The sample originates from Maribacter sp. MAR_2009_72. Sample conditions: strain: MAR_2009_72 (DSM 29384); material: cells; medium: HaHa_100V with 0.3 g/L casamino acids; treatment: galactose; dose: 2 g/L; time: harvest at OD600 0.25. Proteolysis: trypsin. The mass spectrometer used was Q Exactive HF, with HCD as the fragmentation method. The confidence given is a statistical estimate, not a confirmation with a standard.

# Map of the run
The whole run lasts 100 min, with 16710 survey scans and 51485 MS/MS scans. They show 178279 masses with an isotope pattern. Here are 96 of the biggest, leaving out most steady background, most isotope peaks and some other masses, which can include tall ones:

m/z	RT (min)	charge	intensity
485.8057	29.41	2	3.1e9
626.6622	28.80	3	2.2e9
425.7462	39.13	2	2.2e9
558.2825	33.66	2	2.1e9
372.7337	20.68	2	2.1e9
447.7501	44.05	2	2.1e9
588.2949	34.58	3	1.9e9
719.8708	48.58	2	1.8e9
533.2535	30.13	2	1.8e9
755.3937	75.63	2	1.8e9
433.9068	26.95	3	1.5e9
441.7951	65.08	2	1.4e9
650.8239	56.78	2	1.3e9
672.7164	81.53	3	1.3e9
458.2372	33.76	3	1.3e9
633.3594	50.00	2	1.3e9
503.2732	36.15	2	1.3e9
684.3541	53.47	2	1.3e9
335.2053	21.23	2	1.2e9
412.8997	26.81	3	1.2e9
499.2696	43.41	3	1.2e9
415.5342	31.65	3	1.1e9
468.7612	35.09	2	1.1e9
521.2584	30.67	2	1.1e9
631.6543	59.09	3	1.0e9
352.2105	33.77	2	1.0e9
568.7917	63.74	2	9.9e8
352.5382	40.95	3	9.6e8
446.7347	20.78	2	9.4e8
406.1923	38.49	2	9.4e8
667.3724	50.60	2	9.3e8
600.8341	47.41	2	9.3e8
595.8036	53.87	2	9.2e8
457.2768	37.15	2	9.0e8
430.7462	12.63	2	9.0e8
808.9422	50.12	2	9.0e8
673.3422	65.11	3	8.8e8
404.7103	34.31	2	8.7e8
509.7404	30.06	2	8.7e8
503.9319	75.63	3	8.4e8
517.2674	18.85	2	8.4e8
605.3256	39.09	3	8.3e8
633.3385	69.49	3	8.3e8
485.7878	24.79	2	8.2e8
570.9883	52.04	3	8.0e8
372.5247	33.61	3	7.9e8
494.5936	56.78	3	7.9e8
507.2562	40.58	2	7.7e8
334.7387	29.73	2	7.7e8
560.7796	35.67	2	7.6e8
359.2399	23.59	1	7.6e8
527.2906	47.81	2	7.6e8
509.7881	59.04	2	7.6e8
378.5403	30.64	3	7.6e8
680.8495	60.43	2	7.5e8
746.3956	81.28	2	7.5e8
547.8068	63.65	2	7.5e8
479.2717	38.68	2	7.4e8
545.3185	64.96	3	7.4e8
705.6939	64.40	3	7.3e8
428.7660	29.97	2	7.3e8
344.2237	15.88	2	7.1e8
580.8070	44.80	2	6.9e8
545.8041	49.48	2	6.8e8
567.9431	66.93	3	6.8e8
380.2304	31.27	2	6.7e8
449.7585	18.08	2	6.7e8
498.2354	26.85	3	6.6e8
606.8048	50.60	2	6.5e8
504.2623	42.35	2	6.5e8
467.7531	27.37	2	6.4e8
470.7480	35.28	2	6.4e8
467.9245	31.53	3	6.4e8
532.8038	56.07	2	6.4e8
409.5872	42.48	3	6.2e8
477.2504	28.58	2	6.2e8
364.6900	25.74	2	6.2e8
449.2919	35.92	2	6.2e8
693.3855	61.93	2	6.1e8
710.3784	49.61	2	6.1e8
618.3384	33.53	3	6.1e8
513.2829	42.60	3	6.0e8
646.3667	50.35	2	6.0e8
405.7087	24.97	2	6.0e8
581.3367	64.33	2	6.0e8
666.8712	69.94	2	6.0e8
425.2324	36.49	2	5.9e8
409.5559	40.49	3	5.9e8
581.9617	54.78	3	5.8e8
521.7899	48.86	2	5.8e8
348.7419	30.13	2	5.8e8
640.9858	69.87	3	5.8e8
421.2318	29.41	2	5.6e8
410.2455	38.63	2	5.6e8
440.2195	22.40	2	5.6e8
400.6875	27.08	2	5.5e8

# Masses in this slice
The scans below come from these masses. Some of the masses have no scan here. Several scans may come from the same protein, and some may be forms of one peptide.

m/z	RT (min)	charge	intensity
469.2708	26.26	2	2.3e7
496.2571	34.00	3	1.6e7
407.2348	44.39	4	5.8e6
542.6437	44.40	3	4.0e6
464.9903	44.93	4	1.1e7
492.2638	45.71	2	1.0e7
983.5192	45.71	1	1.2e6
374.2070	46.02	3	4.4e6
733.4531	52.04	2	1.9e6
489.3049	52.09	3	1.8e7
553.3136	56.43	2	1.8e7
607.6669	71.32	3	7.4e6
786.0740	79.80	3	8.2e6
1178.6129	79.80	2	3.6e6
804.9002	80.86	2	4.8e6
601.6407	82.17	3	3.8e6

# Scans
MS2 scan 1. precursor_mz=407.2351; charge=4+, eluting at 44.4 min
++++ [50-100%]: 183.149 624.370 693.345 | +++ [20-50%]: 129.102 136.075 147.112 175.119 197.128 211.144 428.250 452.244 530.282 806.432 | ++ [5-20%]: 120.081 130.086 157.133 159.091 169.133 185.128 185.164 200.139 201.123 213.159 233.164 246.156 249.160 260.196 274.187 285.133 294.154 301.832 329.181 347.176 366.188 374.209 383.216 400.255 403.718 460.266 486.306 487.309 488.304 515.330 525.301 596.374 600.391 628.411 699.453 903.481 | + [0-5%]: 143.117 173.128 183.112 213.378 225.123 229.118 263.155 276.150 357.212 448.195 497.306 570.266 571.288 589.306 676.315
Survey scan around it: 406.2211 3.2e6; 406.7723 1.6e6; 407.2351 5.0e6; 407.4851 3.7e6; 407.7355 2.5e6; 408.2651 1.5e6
Potential peptides:
- KAEVPVVPIYFHAR | secure
Source protein: Lysophospholipid acyltransferase family protein (V1I91_02800, A0ABU7IPV1, Maribacter cobaltidurans)
Annotated peaks:
693.345  y5
183.149  internal PI-CO
624.370  b6
428.250  b4
452.244  y7²⁺
175.119  y1
530.282  y4
136.075  Imm-Y
211.144  internal PI
806.432  y6
197.128  internal VP
525.301  b5
120.081  Imm-F
383.216  y3
301.832  y7³⁺
596.374  a6
347.176  y5²⁺
285.133  internal FH
169.133  internal VP-CO
246.156  y2
374.209  internal PIY
403.718  y6²⁺
400.255  a4
903.481  y7
200.139  b2
201.123  internal EV-CO
366.188  y3-NH3
329.181  b3
183.112  b2-NH3
448.195  internal YFH
676.315  y5-NH3
229.118  internal EV
263.155  b5²⁺
497.306  a5

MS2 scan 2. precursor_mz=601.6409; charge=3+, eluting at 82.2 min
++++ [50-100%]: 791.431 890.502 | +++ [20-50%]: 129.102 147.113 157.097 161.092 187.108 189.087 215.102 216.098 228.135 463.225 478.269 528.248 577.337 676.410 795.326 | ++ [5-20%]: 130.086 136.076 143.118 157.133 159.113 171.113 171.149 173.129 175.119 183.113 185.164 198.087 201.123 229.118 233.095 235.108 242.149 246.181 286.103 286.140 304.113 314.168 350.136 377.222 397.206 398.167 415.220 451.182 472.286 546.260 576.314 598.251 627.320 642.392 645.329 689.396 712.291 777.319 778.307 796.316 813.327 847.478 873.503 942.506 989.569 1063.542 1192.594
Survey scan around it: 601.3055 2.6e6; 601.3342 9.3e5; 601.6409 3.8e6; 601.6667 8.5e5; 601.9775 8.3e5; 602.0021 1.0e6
Potential peptides:
- TSDFFNTVVDVVTMVK selected as M+1 | secure
Annotated peaks:
890.502  y8
791.431  y7
478.269  y4
129.102  y1-H2O
577.337  y5
147.113  y1
187.108  internal VD-CO
795.326  b7-H2O
676.410  y6
216.098  internal NT
161.092  a2
215.102  internal VD
189.087  b2
201.123  internal TV
130.086  y1-NH3
796.316  b7-NH3
451.182  b4
246.181  y2
377.222  y3
173.129  internal TV-CO
415.220  internal TVVD
304.113  b3
712.291  b6
314.168  internal VVD
183.113  internal TV-H2O
286.103  b3-H2O
233.095  internal TM
598.251  b5
198.087  internal NT-H2O
989.569  y9
350.136  internal SDF

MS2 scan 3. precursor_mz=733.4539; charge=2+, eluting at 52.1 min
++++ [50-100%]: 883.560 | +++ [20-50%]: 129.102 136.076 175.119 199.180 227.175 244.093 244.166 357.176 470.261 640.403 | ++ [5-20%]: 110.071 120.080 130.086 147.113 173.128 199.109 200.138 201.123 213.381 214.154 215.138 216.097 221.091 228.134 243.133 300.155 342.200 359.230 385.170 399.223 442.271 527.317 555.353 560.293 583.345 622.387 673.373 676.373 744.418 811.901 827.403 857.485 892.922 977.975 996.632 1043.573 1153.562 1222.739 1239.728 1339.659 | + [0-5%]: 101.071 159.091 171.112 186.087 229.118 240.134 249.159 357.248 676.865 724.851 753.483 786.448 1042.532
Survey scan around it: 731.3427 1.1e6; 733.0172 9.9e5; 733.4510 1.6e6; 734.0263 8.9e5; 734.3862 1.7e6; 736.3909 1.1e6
Potential peptides:
- LIDQIPTSLKLPK | secure
Source protein: a variant or close relative of Lysophospholipid acyltransferase family protein (V1I91_02800, A0ABU7IPV1, Maribacter cobaltidurans)
Annotated peaks:
883.560  y8
640.403  internal PTSLKL
470.261  b4
199.180  a2
227.175  b2
357.176  internal IDQ
129.102  y1-H2O
244.166  y2
527.317  internal PTSLK
1239.728  y11
147.113  y1
342.200  b3
583.345  b5
555.353  a5
399.223  internal IPTS
130.086  y1-NH3
1222.739  b11
101.071  Imm-Q
357.248  y3

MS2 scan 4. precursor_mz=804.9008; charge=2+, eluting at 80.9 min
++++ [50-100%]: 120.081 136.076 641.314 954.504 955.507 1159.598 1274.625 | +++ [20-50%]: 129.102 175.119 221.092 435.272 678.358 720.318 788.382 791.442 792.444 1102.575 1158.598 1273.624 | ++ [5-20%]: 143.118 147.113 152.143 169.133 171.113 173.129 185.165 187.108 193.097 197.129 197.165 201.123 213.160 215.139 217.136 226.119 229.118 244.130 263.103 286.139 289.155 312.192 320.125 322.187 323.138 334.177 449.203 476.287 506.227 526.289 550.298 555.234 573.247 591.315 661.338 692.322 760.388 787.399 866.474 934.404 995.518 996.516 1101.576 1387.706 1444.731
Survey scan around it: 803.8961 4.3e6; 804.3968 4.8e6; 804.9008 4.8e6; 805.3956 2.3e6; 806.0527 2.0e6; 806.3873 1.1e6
Potential peptides:
- YGIDGFYLQDLFR selected as M+2 | secure
Source protein: Lysophospholipid acyltransferase family protein (V1I91_02800, A0ABU7IPV1, Maribacter cobaltidurans)
Annotated peaks:
1274.625  y10 M+1
955.507  y7 M+1
1159.598  y9 M+1
136.076  Imm-Y
954.504  y7
120.081  Imm-F
221.092  b2
792.444  y6 M+1
791.442  y6
175.119  y1
435.272  y3
1102.575  y8 M+1
1158.598  y9
678.358  y5
1273.624  y10
550.298  y4
286.139  internal GID
449.203  b4
1101.576  y8
322.187  y2
320.125  internal DGF
193.097  a2
506.227  b5
334.177  b3
661.338  y5-NH3

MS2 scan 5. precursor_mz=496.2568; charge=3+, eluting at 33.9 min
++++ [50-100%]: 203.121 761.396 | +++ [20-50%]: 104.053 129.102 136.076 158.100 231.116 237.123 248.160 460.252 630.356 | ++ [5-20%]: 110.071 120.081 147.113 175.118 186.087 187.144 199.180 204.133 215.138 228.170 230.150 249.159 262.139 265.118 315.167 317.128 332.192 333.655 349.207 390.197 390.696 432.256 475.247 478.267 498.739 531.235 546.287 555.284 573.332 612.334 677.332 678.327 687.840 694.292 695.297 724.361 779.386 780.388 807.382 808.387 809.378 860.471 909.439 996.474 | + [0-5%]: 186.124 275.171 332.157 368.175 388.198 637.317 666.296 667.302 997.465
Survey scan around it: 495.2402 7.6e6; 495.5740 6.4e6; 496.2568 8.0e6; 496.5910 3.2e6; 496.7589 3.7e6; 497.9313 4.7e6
Potential peptides:
- TYILSNAYEKER | secure
Source protein: Lysophospholipid acyltransferase family protein (V1I91_02800, A0ABU7IPV1, Maribacter cobaltidurans)
Annotated peaks:
237.123  a2
136.076  Imm-Y
996.474  y8
265.118  b2
498.739  y8²⁺
555.284  y9²⁺
432.256  y3
724.361  y5
175.118  y1
909.439  y7

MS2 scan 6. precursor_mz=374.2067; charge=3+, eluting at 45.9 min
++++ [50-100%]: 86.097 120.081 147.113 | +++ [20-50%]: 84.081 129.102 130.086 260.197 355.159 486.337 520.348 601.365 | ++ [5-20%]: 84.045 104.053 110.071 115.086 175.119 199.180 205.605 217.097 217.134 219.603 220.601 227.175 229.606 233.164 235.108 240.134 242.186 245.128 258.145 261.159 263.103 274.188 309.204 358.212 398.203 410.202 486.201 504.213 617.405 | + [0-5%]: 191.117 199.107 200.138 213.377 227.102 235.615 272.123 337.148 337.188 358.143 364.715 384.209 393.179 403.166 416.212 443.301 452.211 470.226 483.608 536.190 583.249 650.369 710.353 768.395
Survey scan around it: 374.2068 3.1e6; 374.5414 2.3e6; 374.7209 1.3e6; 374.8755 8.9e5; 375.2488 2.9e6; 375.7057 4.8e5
Potential peptides:
- EKDMPFILK | probable
Source protein: Lysophospholipid acyltransferase family protein (V1I91_02800, A0ABU7IPV1, Maribacter cobaltidurans)
Annotated peaks:
120.081  Imm-F
86.097  Imm-L/I
147.113  y1
129.102  y1-H2O
260.197  y2
84.081  Imm-K-NH3
130.086  y1-NH3
520.348  y4
355.159  b3-H2O
245.128  internal PF
104.053  Imm-M
617.405  y5
486.201  b4-H2O
358.212  internal PFI
199.180  internal IL-CO
309.204  y5²⁺
233.164  internal FI-CO
261.159  internal FI
217.134  internal PF-CO
240.134  b2-H2O
504.213  b4
242.186  y2-H2O
84.045  Imm-E-H2O
227.175  internal IL
258.145  b2
583.249  b5-H2O

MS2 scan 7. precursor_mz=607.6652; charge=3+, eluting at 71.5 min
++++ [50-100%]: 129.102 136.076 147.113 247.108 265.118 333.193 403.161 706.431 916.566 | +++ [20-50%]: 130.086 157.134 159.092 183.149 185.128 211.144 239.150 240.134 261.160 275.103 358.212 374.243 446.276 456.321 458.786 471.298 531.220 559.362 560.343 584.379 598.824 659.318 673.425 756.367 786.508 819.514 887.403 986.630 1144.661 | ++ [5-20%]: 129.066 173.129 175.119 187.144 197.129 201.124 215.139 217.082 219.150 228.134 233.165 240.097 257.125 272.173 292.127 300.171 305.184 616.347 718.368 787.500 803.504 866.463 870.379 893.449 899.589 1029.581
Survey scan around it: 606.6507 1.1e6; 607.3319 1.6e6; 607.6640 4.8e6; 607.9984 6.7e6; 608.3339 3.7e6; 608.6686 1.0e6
Potential peptides:
- EYQQKPMPLFLLWK | secure
Source protein: Lysophospholipid acyltransferase family protein (V1I91_02800, A0ABU7IPV1, Maribacter cobaltidurans)
Annotated peaks:
136.076  Imm-Y
129.102  y1-H2O
916.566  y7
706.431  y5
265.118  a2
333.193  y2
403.161  b3-H2O
147.113  y1
1144.661  y9
887.403  b7-H2O
183.149  internal PL-CO
159.092  Imm-W
458.786  y7²⁺
446.276  y3
819.514  y6
559.362  y4
211.144  internal PL
659.318  b5-H2O
531.220  b4-H2O
358.212  internal PLF
471.298  internal PLFL
261.160  internal LF
374.243  internal LFL
130.086  y1-NH3
756.367  b6-H2O
275.103  b2-H2O
584.379  internal PLFLL
292.127  internal YQ
300.171  internal LW
257.125  internal QQ
233.165  internal LF-CO
Another precursor seems to contribute: AGVSLLIAALSAK (2+, m/z 607.38): b2 129.066, b3 228.134, y3 305.184, y6 560.343, y7 673.425, y8 786.508, y9 899.589, y10 986.630

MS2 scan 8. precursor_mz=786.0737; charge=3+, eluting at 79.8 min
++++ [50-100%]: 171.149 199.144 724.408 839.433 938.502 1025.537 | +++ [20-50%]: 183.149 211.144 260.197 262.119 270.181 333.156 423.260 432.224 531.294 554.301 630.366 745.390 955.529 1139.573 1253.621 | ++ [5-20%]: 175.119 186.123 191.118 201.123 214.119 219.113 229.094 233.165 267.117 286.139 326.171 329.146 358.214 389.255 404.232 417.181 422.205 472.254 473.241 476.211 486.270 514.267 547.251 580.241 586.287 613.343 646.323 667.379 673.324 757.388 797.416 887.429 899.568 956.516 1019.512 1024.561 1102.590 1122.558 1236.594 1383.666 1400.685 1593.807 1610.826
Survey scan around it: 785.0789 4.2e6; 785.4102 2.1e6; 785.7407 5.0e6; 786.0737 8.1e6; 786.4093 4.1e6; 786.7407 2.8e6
Potential peptides:
- VVAFNVDPLFNNSVDGLMYIK selected as M+1 | secure
Source protein: Lysophospholipid acyltransferase family protein (V1I91_02800, A0ABU7IPV1, Maribacter cobaltidurans)
Annotated peaks:
839.433  y7
171.149  a2
199.144  b2
938.502  y8
724.408  y6
1025.537  y9
270.181  b3
423.260  y3
554.301  y4
262.119  internal FN
745.390  b7
531.294  b5
1253.621  y11
1139.573  y10
333.156  internal AFN
260.197  y2
432.224  internal VAFN
955.529  b9
211.144  internal PL
183.149  internal PL-CO
630.366  b6
326.171  internal DPL
514.267  b5-NH3
1236.594  y11-NH3
1400.685  y12
286.139  internal DGL
1383.666  y12-NH3
214.119  internal NV
186.123  internal NV-CO
219.113  internal AF
329.146  internal NVD
417.181  internal DGLM
476.211  internal FNVD
191.118  internal AF-CO
472.254  internal PLFN
757.388  y13²⁺
613.343  b6-NH3
1593.807  y14-NH3
229.094  internal NN
358.214  internal PLF
1610.826  y14
1122.558  y10-NH3
473.241  internal DPLF
1102.590  b10
667.379  y5

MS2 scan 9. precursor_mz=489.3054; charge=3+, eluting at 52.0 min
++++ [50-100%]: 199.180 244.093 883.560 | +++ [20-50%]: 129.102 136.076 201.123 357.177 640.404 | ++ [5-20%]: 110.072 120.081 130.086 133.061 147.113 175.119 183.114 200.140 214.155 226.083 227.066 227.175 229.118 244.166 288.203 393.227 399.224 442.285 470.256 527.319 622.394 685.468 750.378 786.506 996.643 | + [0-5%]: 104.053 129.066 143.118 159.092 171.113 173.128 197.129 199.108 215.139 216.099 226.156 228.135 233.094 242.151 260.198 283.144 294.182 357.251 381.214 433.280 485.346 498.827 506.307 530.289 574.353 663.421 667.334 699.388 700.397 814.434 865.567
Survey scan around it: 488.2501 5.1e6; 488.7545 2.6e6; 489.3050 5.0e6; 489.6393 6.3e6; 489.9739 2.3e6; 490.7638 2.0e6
Same neutral mass as scan 3, at another charge and at about the same time. Recurring here: scan 3's b2, b4, y1, y2, y3 and y8.
Potential peptides:
- LIDQIPTSLKLPK | secure
Source protein: a variant or close relative of Lysophospholipid acyltransferase family protein (V1I91_02800, A0ABU7IPV1, Maribacter cobaltidurans)
Annotated peaks:
199.180  a2
883.560  y8
640.404  internal PTSLKL
129.102  y1-H2O
357.177  internal IDQ
442.285  y8²⁺
244.166  y2
227.175  b2
527.319  internal PTSLK
147.113  y1
130.086  y1-NH3
786.506  y7
685.468  y6
470.256  b4
399.224  internal IPTS
996.643  y9
433.280  y8-H2O²⁺
357.251  y3
485.346  y4
226.156  y2-H2O
498.827  y9²⁺

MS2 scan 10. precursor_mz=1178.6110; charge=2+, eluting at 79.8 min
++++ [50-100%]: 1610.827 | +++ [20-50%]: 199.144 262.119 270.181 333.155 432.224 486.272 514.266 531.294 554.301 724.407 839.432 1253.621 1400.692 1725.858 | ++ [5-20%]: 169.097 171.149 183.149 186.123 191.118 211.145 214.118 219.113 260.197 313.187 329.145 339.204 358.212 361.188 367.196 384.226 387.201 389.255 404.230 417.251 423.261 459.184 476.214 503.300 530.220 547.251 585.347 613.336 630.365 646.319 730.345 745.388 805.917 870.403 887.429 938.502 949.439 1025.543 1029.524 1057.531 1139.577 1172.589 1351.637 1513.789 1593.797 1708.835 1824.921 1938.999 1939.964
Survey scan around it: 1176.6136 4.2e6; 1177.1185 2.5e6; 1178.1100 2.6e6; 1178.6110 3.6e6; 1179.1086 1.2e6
Potential peptides:
- VVAFNVDPLFNNSVDGLMYIK selected as M+1 | secure
Source protein: Lysophospholipid acyltransferase family protein (V1I91_02800, A0ABU7IPV1, Maribacter cobaltidurans)
Annotated peaks:
1610.827  y14
270.181  b3
724.407  y6
1725.858  y15
199.144  b2
514.266  b5-NH3
432.224  internal VAFN
531.294  b5
1400.692  y12
1253.621  y11
333.155  internal AFN
262.119  internal FN
839.432  y7
554.301  y4
423.261  y3
171.149  a2
1025.543  y9
476.214  internal FNVD
1139.577  y10
630.365  b6
260.197  y2
214.118  internal NV
329.145  internal NVD
389.255  a4
1593.797  y14-NH3
613.336  b6-NH3
805.917  y14²⁺
938.502  y8
219.113  internal AF
1824.921  y16
745.388  b7
417.251  b4
191.118  internal AF-CO
1708.835  y15-NH3
503.300  a5
361.188  internal FNV
211.145  internal PL
183.149  internal PL-CO
186.123  internal NV-CO
358.212  internal PLF

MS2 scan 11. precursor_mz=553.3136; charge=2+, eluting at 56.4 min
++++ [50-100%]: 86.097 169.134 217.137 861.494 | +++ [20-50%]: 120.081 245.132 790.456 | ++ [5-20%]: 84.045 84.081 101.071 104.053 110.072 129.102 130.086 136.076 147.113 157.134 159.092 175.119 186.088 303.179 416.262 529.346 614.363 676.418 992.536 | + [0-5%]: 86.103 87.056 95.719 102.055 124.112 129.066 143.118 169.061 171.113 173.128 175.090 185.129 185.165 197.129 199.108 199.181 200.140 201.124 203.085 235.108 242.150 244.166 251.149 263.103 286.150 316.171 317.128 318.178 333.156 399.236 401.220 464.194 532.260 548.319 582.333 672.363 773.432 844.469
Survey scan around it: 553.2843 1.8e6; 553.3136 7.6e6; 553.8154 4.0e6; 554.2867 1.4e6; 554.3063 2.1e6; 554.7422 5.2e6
Potential peptides:
- IMANFLLQR | secure
Source protein: Lysophospholipid acyltransferase family protein (V1I91_02800, A0ABU7IPV1, Maribacter cobaltidurans)
Annotated peaks:
86.097  Imm-L/I
217.137  a2
861.494  y7
120.081  Imm-F
245.132  b2
790.456  y6
992.536  y8
175.119  y1
529.346  y4
416.262  y3
676.418  y5
104.053  Imm-M
186.088  internal AN
84.045  Imm-Q-NH3
101.071  Imm-Q
303.179  y2
844.469  y7-NH3
333.156  internal ANF
175.090  internal MA-CO
203.085  internal MA
242.150  internal LQ
87.056  Imm-N
317.128  internal MAN
316.171  b3
286.150  y2-NH3
773.432  y6-NH3
464.194  internal MANF
399.236  y3-NH3

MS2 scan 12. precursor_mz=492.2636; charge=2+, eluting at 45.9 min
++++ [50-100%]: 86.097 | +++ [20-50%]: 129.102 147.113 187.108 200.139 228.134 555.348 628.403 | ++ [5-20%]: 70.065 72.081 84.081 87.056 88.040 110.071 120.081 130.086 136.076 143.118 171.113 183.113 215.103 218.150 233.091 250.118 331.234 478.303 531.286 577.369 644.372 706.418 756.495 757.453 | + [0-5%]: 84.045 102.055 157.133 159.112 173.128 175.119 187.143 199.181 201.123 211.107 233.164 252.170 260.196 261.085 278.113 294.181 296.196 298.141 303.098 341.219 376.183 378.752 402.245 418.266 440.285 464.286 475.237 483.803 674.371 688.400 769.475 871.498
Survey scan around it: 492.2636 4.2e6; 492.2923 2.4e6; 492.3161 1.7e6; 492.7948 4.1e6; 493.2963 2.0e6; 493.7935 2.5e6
Potential peptides:
- NYEVFLAK | secure
Source protein: Lysophospholipid acyltransferase family protein (V1I91_02800, A0ABU7IPV1, Maribacter cobaltidurans)
Annotated peaks:
86.097  Imm-L/I
129.102  y1-H2O
200.139  y2-H2O
147.113  y1
136.076  Imm-Y
84.081  Imm-K-NH3
250.118  a2
130.086  y1-NH3
72.081  Imm-V
120.081  Imm-F
331.234  y3
577.369  y5
218.150  y2
706.418  y6
478.303  y4
87.056  a1
688.400  y6-H2O
102.055  Imm-E
201.123  y2-NH3
84.045  Imm-E-H2O
278.113  b2
261.085  b2-NH3
Another precursor seems to contribute: LNILEVQR (2+, m/z 492.79): y1 175.119, b2 228.134, b3 341.219, y3 402.245, y4 531.286, y5 644.372, y6 757.453, y7 871.498

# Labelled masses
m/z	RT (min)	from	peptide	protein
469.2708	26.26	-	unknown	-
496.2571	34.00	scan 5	TYILSNAYEKER	Lysophospholipid acyltransferase family protein (A0ABU7IPV1)
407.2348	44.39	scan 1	KAEVPVVPIYFHAR	Lysophospholipid acyltransferase family protein (A0ABU7IPV1)
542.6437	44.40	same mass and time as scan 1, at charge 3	KAEVPVVPIYFHAR	Lysophospholipid acyltransferase family protein (A0ABU7IPV1)
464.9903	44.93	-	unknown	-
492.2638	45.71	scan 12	NYEVFLAK	Lysophospholipid acyltransferase family protein (A0ABU7IPV1)
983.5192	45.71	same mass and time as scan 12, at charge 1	NYEVFLAK	Lysophospholipid acyltransferase family protein (A0ABU7IPV1)
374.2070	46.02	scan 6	EKDMPFILK	Lysophospholipid acyltransferase family protein (A0ABU7IPV1)
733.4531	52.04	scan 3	LIDQIPTSLKLPK	a variant or close relative of Lysophospholipid acyltransferase family protein (A0ABU7IPV1)
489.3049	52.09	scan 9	LIDQIPTSLKLPK	a variant or close relative of Lysophospholipid acyltransferase family protein (A0ABU7IPV1)
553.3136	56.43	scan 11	IMANFLLQR	Lysophospholipid acyltransferase family protein (A0ABU7IPV1)
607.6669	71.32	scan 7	EYQQKPMPLFLLWK	Lysophospholipid acyltransferase family protein (A0ABU7IPV1)
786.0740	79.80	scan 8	VVAFNVDPLFNNSVDGLMYIK selected as M+1	Lysophospholipid acyltransferase family protein (A0ABU7IPV1)
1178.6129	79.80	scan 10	VVAFNVDPLFNNSVDGLMYIK selected as M+1	Lysophospholipid acyltransferase family protein (A0ABU7IPV1)
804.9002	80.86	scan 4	YGIDGFYLQDLFR selected as M+2	Lysophospholipid acyltransferase family protein (A0ABU7IPV1)
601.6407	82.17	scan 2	TSDFFNTVVDVVTMVK selected as M+1	-

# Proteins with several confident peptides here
- Scans 1, 3, 4, 5, 6, 7, 8, 9, 10, 11 and 12: 9 peptides of Lysophospholipid acyltransferase family protein (V1I91_02800, A0ABU7IPV1, Maribacter cobaltidurans) or of its close relatives.